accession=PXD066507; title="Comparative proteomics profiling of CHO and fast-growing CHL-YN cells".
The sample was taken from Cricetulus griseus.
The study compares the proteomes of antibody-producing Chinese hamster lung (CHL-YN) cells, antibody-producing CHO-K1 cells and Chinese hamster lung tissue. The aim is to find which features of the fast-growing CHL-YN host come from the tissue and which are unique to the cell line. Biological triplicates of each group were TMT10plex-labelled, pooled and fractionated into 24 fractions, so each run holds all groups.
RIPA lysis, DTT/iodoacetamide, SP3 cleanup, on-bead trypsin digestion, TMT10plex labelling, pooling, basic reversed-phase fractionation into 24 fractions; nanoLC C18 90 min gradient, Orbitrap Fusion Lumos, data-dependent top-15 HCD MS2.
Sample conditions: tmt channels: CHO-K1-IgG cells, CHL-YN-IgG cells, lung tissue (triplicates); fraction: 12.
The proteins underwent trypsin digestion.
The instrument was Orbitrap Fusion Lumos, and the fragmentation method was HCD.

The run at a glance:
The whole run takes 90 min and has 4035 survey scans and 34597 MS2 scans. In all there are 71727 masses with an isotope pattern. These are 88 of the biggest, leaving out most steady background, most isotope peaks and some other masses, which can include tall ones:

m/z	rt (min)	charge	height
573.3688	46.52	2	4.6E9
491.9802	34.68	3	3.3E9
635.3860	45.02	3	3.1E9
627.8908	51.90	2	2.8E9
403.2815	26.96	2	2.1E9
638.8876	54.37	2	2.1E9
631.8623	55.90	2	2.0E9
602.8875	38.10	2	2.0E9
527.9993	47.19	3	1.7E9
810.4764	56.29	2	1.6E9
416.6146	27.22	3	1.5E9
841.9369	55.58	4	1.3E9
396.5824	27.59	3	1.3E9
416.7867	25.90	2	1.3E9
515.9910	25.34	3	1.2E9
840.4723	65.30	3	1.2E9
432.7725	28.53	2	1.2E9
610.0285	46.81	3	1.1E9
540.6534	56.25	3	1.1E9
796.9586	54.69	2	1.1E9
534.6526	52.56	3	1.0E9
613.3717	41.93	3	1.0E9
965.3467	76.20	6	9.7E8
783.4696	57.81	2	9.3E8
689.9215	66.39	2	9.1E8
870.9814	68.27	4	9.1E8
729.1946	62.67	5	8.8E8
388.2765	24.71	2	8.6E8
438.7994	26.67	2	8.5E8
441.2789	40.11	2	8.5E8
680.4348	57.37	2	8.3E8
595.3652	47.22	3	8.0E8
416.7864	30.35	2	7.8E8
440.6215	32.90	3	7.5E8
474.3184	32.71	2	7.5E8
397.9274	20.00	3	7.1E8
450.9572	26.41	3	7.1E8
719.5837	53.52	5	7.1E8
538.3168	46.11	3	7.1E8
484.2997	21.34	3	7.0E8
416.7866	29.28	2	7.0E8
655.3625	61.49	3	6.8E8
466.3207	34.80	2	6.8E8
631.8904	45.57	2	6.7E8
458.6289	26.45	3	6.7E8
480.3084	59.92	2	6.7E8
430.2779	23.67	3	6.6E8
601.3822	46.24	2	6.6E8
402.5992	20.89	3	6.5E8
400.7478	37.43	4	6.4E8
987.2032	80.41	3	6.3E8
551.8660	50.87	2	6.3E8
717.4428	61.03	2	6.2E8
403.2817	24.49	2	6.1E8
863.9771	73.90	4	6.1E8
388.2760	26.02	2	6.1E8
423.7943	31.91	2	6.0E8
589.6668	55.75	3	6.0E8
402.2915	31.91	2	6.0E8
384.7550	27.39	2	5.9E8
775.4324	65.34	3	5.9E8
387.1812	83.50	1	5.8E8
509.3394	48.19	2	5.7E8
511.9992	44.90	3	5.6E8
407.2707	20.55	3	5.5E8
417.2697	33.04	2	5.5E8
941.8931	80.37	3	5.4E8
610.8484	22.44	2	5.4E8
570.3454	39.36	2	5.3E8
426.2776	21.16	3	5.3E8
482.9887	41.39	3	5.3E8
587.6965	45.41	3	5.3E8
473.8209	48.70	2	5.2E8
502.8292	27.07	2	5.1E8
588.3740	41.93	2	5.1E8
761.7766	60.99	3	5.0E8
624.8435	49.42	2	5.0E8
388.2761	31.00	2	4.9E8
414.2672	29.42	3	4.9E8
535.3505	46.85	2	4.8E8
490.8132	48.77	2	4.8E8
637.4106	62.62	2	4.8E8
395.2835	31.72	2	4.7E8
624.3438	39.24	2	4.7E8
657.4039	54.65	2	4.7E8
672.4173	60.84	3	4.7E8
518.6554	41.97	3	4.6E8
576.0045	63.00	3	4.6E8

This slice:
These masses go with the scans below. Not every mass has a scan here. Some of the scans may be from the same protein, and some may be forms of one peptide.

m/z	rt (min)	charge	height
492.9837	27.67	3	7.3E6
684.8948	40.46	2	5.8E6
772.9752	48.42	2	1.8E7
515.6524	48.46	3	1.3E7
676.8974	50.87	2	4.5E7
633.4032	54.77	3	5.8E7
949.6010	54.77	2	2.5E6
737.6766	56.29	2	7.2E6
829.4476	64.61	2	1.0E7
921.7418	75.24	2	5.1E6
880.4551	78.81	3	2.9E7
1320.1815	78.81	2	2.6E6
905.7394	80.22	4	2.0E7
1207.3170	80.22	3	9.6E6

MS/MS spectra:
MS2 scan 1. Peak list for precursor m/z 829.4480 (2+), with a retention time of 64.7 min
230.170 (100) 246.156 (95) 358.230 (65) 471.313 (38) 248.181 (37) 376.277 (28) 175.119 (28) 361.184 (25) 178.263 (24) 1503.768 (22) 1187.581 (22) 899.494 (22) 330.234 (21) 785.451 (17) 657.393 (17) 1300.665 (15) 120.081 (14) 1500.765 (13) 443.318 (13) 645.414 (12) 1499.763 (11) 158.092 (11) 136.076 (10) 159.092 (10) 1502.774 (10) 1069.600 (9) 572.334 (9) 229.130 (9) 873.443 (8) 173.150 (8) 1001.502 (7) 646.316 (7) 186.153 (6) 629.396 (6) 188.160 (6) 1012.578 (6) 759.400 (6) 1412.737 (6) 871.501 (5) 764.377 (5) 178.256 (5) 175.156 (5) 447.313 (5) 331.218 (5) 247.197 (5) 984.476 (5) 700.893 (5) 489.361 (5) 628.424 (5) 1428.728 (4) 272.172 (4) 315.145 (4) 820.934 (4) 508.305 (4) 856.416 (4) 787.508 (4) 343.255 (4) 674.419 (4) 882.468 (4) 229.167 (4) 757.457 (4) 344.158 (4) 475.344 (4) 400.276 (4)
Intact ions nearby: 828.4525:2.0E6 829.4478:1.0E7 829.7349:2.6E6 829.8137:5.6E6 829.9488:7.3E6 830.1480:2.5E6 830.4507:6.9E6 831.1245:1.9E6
Likeliest peptide: [TMT6plex]-QIWQNLGLDDAR
ID confidence: very high
Source protein: Alanine--tRNA ligase (Aars1, G3IG23)
Assignments: 158.092 = y1-NH3, 159.092 = imm W, 175.119 = y1, 229.130 = y2-NH3, 230.170 = tag ion, 246.156 = y2, 315.145 = y6-NH3++, 330.234 = a1, 344.158 = y3-NH3, 358.230 = b1, 361.184 = y3, 443.318 = a2, 471.313 = b2, 629.396 = a3, 646.316 = y6, 657.393 = b3, 757.457 = a4, 759.400 = y7, 785.451 = b4, 820.934 = prec-NH3++, 856.416 = y8-NH3, 871.501 = a5, 873.443 = y8, 882.468 = b5-NH3, 899.494 = b5, 984.476 = y9-NH3, 1001.502 = y9, 1012.578 = b6, 1069.600 = b7, 1187.581 = y10, 1300.665 = y11, 1412.737 = b10

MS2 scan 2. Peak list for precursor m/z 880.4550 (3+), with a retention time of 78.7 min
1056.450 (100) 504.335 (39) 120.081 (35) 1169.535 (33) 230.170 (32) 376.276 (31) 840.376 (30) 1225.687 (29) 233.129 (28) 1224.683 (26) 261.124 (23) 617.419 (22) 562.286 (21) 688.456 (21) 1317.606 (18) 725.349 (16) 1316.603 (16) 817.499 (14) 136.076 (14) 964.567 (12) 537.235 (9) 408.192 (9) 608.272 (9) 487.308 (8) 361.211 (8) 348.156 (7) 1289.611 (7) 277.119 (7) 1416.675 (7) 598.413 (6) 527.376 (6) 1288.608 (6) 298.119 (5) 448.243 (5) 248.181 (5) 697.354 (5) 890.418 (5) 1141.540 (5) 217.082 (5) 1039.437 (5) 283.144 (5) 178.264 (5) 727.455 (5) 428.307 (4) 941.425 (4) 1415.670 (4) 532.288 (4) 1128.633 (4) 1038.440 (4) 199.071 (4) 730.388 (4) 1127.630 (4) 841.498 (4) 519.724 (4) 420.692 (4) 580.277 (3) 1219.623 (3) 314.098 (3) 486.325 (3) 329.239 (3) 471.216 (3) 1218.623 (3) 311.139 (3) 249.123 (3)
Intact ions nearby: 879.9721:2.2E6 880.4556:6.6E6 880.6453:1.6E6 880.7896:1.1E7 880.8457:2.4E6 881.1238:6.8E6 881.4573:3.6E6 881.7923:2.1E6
Likeliest peptide: [TMT6plex]-MSNYDTDLFVPYFEAIQK[TMT6plex]
ID confidence: very high
Source protein: Alanine--tRNA ligase (Aars1, G3IG23)
Assignments: 120.081 = imm F, 136.076 = imm Y, 199.071 = internal DT-H2O, 217.082 = internal DT, 230.170 = tag ion, 233.129 = internal PY-CO, 249.123 = internal FE-CO, 261.124 = internal PY, 277.119 = internal FE, 283.144 = internal YF-CO, 311.139 = internal YF, 348.156 = internal FEA, 361.211 = b1, 376.276 = y1, 408.192 = internal PYF, 448.243 = b2, 486.325 = y2-H2O, 487.308 = y2-NH3, 504.335 = y2, 537.235 = internal PYFE, 562.286 = b3, 608.272 = internal PYFEA, 617.419 = y3, 688.456 = y4, 697.354 = a4, 725.349 = b4, 817.499 = y5, 840.376 = b5, 941.425 = b6, 964.567 = y6, 1038.440 = b7-H2O, 1039.437 = b7-H2O M+1, 1056.450 = b7, 1127.630 = y7, 1128.633 = y7 M+1, 1141.540 = a8, 1169.535 = b8, 1224.683 = y8, 1225.687 = y8 M+1, 1288.608 = a9, 1289.611 = a9 M+1, 1316.603 = b9, 1317.606 = b9 M+1, 1415.670 = b10, 1416.675 = b10 M+1

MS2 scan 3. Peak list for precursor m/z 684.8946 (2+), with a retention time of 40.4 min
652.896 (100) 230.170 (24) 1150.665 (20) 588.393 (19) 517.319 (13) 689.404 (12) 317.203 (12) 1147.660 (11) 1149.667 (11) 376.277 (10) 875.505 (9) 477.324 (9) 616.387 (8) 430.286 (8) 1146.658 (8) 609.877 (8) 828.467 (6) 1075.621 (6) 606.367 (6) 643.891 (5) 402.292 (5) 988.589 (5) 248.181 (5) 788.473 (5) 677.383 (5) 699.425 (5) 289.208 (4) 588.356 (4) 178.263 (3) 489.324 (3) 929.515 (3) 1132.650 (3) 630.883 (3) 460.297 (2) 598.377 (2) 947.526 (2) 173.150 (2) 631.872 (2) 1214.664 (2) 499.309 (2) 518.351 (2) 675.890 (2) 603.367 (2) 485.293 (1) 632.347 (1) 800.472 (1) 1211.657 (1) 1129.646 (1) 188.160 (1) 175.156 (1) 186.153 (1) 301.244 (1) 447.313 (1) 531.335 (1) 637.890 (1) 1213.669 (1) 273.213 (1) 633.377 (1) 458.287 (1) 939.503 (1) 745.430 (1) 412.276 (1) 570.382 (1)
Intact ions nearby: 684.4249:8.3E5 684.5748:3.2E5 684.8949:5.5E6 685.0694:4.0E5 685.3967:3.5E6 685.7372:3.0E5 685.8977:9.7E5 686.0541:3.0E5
Likeliest peptide: [TMT6plex]-SLSVM[Oxidation]ETK[TMT6plex]
ID confidence: very high
Source protein: Alanine--tRNA ligase (Aars1, G3IG23)
Assignments: 230.170 = tag ion, 289.208 = a1, 317.203 = b1, 376.277 = y1, 402.292 = a2, 412.276 = b2-H2O, 430.286 = b2, 460.297 = y2-NH3, 477.324 = y2, 489.324 = a3, 499.309 = b3-H2O, 517.319 = b3, 588.356 = y3-H2O, 588.393 = a4, 598.377 = b4-H2O, 606.367 = y3, 616.387 = b4, 652.896 = prec-CH4SO++, 675.890 = prec-H2O++, 689.404 = y4-CH4SO, 699.425 = b5-CH4SO, 788.473 = y5-CH4SO, 828.467 = b6-CH4SO, 875.505 = y6-CH4SO, 929.515 = b7-CH4SO, 939.503 = y6, 988.589 = y7-CH4SO

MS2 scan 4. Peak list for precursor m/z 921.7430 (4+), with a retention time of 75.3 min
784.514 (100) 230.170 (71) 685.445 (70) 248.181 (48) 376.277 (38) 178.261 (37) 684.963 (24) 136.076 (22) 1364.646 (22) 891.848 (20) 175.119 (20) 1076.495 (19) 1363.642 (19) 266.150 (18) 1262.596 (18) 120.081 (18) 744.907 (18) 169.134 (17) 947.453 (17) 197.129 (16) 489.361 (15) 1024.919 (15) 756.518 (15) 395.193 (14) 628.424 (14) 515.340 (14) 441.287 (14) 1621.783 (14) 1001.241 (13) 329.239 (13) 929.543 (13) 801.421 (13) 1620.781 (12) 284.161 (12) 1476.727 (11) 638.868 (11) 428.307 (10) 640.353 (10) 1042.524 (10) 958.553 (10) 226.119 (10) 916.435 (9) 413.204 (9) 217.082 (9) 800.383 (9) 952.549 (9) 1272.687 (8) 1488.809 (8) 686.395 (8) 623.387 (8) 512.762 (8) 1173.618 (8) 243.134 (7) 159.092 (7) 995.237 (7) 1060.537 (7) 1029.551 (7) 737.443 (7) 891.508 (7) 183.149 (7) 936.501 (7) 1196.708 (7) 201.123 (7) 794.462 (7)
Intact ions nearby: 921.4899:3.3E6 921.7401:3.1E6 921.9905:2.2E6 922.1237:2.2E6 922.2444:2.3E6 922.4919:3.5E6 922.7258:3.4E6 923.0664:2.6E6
Likeliest peptide: [TMT6plex]-VVSIGVPVSELLDDPSGPAGSLTSVEFC[Carbamidomethyl]GGTHLR picked at isotope +2
ID confidence: high
Source protein: Alanine--tRNA ligase (Aars1, G3IG23)
Assignments: 120.081 = imm F, 175.119 = y1, 226.119 = internal GPA, 230.170 = tag ion, 266.150 = internal PVS-H2O, 284.161 = internal PVS, 329.239 = b1, 413.204 = internal PVSE, 428.307 = b2, 515.340 = b3, 628.424 = b4, 640.353 = y6, 685.445 = b5, 756.518 = a6, 784.514 = b6, 800.383 = y7, 947.453 = y8, 1076.495 = y9, 1196.708 = b10, 1262.596 = y11, 1363.642 = y12, 1364.646 = y12 M+1, 1476.727 = y13, 1620.781 = y15, 1621.783 = y15 M+1

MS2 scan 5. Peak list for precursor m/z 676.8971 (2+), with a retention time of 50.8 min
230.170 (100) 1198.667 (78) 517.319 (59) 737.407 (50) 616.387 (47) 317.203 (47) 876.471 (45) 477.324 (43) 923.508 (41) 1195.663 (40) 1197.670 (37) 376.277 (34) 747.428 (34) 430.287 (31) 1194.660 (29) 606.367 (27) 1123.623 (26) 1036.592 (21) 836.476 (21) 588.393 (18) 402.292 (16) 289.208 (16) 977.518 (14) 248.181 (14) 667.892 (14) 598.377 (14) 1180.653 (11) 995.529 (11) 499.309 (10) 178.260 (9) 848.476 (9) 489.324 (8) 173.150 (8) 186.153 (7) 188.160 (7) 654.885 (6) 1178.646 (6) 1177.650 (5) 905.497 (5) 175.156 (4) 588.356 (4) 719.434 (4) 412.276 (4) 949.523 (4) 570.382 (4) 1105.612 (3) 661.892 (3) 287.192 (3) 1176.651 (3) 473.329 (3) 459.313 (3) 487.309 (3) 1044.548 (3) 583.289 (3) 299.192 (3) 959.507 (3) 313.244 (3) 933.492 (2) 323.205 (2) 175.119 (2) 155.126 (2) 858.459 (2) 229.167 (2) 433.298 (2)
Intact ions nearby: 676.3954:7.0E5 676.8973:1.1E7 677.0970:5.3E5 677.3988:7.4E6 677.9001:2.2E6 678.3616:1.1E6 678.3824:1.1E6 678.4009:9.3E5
Relative to scan 3, this peptide measures about 15.99 Da lighter. The peaks in common include scan 3's b1, b2, b3, b4, y1, y2 and y3. Shifted by that mass: that scan's y6 to 923.508.
Likeliest peptide: [TMT6plex]-SLSVMETK[TMT6plex]
ID confidence: very high
Source protein: Alanine--tRNA ligase (Aars1, G3IG23)
Assignments: 230.170 = tag ion, 289.208 = a1, 317.203 = b1, 376.277 = y1, 402.292 = a2, 412.276 = b2-H2O, 430.287 = b2, 459.313 = y2-H2O, 477.324 = y2, 489.324 = a3, 499.309 = b3-H2O, 517.319 = b3, 588.356 = y3-H2O, 588.393 = a4, 598.377 = b4-H2O, 606.367 = y3, 616.387 = b4, 667.892 = prec-H2O++, 719.434 = a5, 737.407 = y4, 747.428 = b5, 836.476 = y5, 848.476 = a6, 858.459 = b6-H2O, 876.471 = b6, 905.497 = y6-H2O, 923.508 = y6, 949.523 = a7, 959.507 = b7-H2O, 977.518 = b7, 1036.592 = y7

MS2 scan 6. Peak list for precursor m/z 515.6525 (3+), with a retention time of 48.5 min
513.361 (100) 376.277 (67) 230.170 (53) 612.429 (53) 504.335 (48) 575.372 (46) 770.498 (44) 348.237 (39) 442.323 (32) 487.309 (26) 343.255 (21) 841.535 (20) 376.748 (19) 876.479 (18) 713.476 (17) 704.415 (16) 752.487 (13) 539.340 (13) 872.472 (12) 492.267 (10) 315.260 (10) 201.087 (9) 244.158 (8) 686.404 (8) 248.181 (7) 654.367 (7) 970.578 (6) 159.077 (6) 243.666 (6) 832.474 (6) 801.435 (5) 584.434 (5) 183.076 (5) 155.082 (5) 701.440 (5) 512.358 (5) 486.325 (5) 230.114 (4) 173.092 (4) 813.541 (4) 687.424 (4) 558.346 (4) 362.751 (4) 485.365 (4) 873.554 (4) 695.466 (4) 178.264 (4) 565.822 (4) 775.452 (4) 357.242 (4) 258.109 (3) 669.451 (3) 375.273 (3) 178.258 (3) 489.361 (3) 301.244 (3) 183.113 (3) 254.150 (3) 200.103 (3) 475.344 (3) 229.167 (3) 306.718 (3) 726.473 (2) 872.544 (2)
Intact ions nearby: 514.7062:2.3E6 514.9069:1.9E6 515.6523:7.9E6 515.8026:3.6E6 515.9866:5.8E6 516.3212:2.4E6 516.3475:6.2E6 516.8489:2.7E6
Likeliest peptide: [TMT6plex]-IVAVTGAEAQK[TMT6plex]
ID confidence: very high
Source protein: Alanine--tRNA ligase (Aars1, G3IG23)
Assignments: 159.077 = internal TG, 173.092 = internal AE-CO, 183.076 = internal AE-H2O, 200.103 = internal AQ, 201.087 = internal AE, 230.114 = internal TGA, 230.170 = tag ion, 244.158 = y2-NH3++, 258.109 = internal GAE, 315.260 = a1, 343.255 = b1, 376.277 = y1, 442.323 = b2, 485.365 = a3, 486.325 = y2-H2O, 487.309 = y2-NH3, 504.335 = y2, 513.361 = b3, 558.346 = y3-NH3, 575.372 = y3, 584.434 = a4, 612.429 = b4, 686.404 = y4-H2O, 695.466 = b5-H2O, 704.415 = y4, 713.476 = b5, 752.487 = b6-H2O, 770.498 = b6, 775.452 = y5, 813.541 = a7, 832.474 = y6, 841.535 = b7, 970.578 = b8

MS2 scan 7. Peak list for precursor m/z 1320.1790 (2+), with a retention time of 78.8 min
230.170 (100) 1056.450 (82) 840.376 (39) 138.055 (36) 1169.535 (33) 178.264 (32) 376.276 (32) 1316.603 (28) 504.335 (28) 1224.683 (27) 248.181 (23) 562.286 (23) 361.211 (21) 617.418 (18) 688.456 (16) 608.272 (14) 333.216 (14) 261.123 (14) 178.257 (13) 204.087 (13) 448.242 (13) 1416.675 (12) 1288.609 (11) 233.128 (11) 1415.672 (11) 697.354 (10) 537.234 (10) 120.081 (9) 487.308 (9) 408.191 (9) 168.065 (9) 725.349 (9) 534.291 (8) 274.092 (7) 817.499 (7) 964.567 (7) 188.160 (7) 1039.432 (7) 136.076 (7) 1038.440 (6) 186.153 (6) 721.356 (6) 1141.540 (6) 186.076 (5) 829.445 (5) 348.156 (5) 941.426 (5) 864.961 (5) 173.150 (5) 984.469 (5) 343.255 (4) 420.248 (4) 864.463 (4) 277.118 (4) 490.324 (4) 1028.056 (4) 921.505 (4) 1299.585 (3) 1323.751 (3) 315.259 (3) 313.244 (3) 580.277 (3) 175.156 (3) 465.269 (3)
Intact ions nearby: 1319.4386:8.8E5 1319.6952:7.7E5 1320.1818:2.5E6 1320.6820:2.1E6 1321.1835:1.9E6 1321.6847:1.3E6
The same neutral mass as scan 2, in a different charge state and at about the same time. Recurring here: that scan's b10, y1, y2, y3, y4, y5, y6 and y8.
Likeliest peptide: [TMT6plex]-MSNYDTDLFVPYFEAIQK[TMT6plex]
ID confidence: very high
Source protein: Alanine--tRNA ligase (Aars1, G3IG23)
Assignments: 120.081 = imm F, 136.076 = imm Y, 230.170 = tag ion, 233.128 = internal PY-CO, 261.123 = internal PY, 277.118 = internal FE, 333.216 = a1, 348.156 = internal FEA, 361.211 = b1, 376.276 = y1, 408.191 = internal PYF, 420.248 = a2, 448.242 = b2, 487.308 = y2-NH3, 504.335 = y2, 534.291 = a3, 537.234 = internal PYFE, 562.286 = b3, 608.272 = internal PYFEA, 617.418 = y3, 688.456 = y4, 697.354 = a4, 721.356 = internal PYFEAI, 725.349 = b4, 817.499 = y5, 840.376 = b5, 941.426 = b6, 964.567 = y6, 1038.440 = b7-H2O, 1039.432 = b7-NH3, 1056.450 = b7, 1141.540 = a8, 1169.535 = b8, 1224.683 = y8, 1288.609 = a9, 1299.585 = b9-NH3, 1316.603 = b9, 1323.751 = y9, 1415.672 = b10, 1416.675 = b10 M+1

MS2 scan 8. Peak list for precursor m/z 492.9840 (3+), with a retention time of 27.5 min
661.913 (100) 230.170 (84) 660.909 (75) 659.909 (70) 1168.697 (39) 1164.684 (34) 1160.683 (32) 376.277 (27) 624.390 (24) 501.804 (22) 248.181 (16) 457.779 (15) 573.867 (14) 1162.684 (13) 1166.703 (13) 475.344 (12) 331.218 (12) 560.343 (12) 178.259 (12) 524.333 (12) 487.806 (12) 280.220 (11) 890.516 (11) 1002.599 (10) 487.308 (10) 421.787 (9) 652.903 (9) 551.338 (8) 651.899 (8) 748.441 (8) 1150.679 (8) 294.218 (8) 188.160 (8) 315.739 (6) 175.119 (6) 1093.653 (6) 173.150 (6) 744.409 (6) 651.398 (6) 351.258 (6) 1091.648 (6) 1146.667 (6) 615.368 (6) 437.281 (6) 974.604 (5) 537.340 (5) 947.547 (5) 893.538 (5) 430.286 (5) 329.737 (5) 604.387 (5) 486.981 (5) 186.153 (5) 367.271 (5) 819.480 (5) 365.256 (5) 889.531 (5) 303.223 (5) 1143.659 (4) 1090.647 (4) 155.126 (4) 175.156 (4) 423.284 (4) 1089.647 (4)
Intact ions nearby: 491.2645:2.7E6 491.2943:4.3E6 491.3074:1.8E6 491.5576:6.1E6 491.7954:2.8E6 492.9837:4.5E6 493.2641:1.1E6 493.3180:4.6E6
Likeliest peptide: [TMT6plex]-K[TMT6plex]AASGEVK[TMT6plex]
ID confidence: very high
Source protein: Isopentenyl-diphosphate Delta-isomerase 1 (Idi1, G3GR90)
Assignments: 230.170 = tag ion, 294.218 = b1++, 329.737 = b2++, 365.256 = b3++, 376.277 = y1, 437.281 = b5++, 475.344 = y2, 486.981 = prec-H2O+++, 487.308 = prec-NH3+++, 501.804 = b6++, 551.338 = b7++, 604.387 = y3, 748.441 = y5, 819.480 = y6, 890.516 = y7, 974.604 = a6, 1002.599 = b6

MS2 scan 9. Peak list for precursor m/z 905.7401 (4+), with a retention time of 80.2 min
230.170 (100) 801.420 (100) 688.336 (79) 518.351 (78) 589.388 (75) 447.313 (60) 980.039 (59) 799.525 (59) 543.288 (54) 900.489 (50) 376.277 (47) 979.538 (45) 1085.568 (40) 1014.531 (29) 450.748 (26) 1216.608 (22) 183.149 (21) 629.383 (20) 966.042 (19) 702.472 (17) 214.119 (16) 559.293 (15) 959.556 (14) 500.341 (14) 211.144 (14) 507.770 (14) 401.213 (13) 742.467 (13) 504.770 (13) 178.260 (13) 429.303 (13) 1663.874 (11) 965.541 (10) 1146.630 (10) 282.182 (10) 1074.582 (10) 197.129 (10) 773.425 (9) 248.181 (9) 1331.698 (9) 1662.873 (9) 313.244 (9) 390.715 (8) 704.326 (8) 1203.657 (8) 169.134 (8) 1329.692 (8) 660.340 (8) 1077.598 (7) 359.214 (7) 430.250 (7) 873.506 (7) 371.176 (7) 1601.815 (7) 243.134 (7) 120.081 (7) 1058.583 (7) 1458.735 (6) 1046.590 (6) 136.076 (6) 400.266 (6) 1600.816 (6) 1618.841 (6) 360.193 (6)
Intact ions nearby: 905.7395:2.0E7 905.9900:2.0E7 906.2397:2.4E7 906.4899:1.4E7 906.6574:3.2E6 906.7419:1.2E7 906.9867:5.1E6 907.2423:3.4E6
Likeliest peptide: [TMT6plex]-EAEEIVNAMIEAAK[TMT6plex]PVYTQDC[Carbamidomethyl]PLAAAK[TMT6plex]
ID confidence: very high
Source protein: Alanine--tRNA ligase (Aars1, G3IG23)
Assignments: 136.076 = imm Y, 169.134 = internal PV-CO, 183.149 = internal PL-CO, 197.129 = internal PV, 211.144 = internal PL, 214.119 = internal VN, 230.170 = tag ion, 243.134 = internal EI, 282.182 = internal PLA, 359.214 = b1, 360.193 = internal PVY, 371.176 = internal C[Carbamidomethyl]PL, 376.277 = y1, 400.266 = y6++, 429.303 = y2-H2O, 430.250 = b2, 447.313 = y2, 500.341 = y3-H2O, 518.351 = y3, 559.293 = b3, 589.388 = y4, 629.383 = internal EAAK[TMT6plex], 660.340 = a4, 688.336 = b4, 702.472 = y5, 704.326 = internal PVYTQD, 773.425 = a5, 799.525 = y6, 801.420 = b5, 900.489 = b6, 959.556 = y7, 979.538 = b14++, 980.039 = b14++ M+1, 1014.531 = b7, 1074.582 = y8, 1077.598 = b16++, 1085.568 = b8, 1216.608 = b9, 1329.692 = b10, 1458.735 = b11, 1600.816 = b13, 1601.815 = b13 M+1, 1662.873 = y13, 1663.874 = y13 M+1

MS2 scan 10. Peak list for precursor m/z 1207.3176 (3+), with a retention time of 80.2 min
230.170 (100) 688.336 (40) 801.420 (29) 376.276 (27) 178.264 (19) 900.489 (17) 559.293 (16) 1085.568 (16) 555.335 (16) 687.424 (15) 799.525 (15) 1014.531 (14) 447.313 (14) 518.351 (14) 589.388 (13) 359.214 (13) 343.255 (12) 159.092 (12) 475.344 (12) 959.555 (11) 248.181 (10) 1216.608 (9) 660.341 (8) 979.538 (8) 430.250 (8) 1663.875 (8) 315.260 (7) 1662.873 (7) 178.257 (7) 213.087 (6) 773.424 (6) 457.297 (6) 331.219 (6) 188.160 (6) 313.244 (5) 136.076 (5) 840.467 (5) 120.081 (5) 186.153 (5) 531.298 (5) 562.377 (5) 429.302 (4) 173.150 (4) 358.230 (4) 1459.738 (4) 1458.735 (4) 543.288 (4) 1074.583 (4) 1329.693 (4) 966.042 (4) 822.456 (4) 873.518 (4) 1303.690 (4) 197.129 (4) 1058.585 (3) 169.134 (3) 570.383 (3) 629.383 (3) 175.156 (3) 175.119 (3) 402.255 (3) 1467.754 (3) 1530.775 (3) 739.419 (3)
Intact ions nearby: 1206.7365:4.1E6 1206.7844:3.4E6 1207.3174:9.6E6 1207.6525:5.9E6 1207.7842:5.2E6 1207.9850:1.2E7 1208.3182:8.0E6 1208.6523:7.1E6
Same neutral mass as scan 9, at another charge and at about the same time. Recurring here: that scan's y1, y2, y3, y4, y6, y7, y8 and y13.
Likeliest peptide: [TMT6plex]-EAEEIVNAMIEAAK[TMT6plex]PVYTQDC[Carbamidomethyl]PLAAAK[TMT6plex]
ID confidence: very high
Source protein: Alanine--tRNA ligase (Aars1, G3IG23)
Assignments: 136.076 = imm Y, 169.134 = internal PV-CO, 197.129 = internal PV, 230.170 = tag ion, 331.219 = a1, 359.214 = b1, 376.276 = y1, 402.255 = a2, 429.302 = y2-H2O, 430.250 = b2, 447.313 = y2, 518.351 = y3, 531.298 = a3, 559.293 = b3, 589.388 = y4, 629.383 = internal EAAK[TMT6plex], 660.341 = a4, 688.336 = b4, 773.424 = a5, 799.525 = y6, 801.420 = b5, 900.489 = b6, 959.555 = y7, 979.538 = b14++, 1014.531 = b7, 1074.583 = y8, 1085.568 = b8, 1216.608 = b9, 1303.690 = y10, 1329.693 = b10, 1458.735 = b11, 1459.738 = b22++, 1662.873 = y13, 1663.875 = y13 M+1

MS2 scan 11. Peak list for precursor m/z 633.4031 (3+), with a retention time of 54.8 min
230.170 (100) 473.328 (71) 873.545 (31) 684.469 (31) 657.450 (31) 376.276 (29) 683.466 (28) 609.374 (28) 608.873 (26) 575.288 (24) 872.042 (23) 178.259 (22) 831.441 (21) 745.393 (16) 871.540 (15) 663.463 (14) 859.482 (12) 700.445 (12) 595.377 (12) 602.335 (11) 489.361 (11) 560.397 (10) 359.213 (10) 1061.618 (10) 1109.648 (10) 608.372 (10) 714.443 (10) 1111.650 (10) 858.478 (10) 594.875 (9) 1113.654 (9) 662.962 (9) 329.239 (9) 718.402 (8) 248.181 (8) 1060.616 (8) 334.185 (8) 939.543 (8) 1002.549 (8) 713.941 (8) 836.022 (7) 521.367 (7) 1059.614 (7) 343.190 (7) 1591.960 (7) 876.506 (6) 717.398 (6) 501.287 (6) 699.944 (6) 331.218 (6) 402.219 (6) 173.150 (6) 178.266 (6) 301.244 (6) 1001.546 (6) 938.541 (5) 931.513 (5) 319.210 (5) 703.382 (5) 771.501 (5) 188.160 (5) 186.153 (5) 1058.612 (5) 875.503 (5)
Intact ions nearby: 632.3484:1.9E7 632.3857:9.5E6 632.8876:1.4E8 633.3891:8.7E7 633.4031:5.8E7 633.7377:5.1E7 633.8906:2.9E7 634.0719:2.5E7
Likeliest peptide: [TMT6plex]-ETDGLLK[TMT6plex]PLPK[TMT6plex]
ID confidence: very high
Source protein: Alanine--tRNA ligase (Aars1, G3IG23)
Assignments: 230.170 = tag ion, 331.218 = a1, 359.213 = b1, 376.276 = y1, 473.328 = y2, 575.288 = b3, 608.372 = b7++, 683.466 = y4, 717.398 = a5, 745.393 = b5, 858.478 = b6

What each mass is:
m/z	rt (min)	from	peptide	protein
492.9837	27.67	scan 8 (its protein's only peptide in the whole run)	[TMT6plex]-K[TMT6plex]AASGEVK[TMT6plex]	Idi1 (rests on one peptide)
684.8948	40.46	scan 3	[TMT6plex]-SLSVM[Oxidation]ETK[TMT6plex]	Aars1
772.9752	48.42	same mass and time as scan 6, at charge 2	[TMT6plex]-IVAVTGAEAQK[TMT6plex]	Aars1
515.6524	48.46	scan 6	[TMT6plex]-IVAVTGAEAQK[TMT6plex]	Aars1
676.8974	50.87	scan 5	[TMT6plex]-SLSVMETK[TMT6plex]	Aars1
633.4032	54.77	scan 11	[TMT6plex]-ETDGLLK[TMT6plex]PLPK[TMT6plex]	Aars1
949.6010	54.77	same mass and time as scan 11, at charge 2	[TMT6plex]-ETDGLLK[TMT6plex]PLPK[TMT6plex]	Aars1
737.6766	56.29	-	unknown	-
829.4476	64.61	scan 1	[TMT6plex]-QIWQNLGLDDAR	Aars1
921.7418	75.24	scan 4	[TMT6plex]-VVSIGVPVSELLDDPSGPAGSLTSVEFC[Carbamidomethyl]GGTHLR picked at isotope +2	Aars1
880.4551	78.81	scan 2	[TMT6plex]-MSNYDTDLFVPYFEAIQK[TMT6plex]	Aars1
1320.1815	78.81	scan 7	[TMT6plex]-MSNYDTDLFVPYFEAIQK[TMT6plex]	Aars1
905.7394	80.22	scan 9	[TMT6plex]-EAEEIVNAMIEAAK[TMT6plex]PVYTQDC[Carbamidomethyl]PLAAAK[TMT6plex]	Aars1
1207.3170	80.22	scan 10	[TMT6plex]-EAEEIVNAMIEAAK[TMT6plex]PVYTQDC[Carbamidomethyl]PLAAAK[TMT6plex]	Aars1

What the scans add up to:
- Scans 1, 2, 3, 4, 5, 6, 7, 9, 10 and 11: 7 peptides of Alanine--tRNA ligase (Aars1, G3IG23). These scans cover residues 154-165, 225-235, 255-272, 651-677, 696-729, 752-762 and 773-780 of its 968 residues.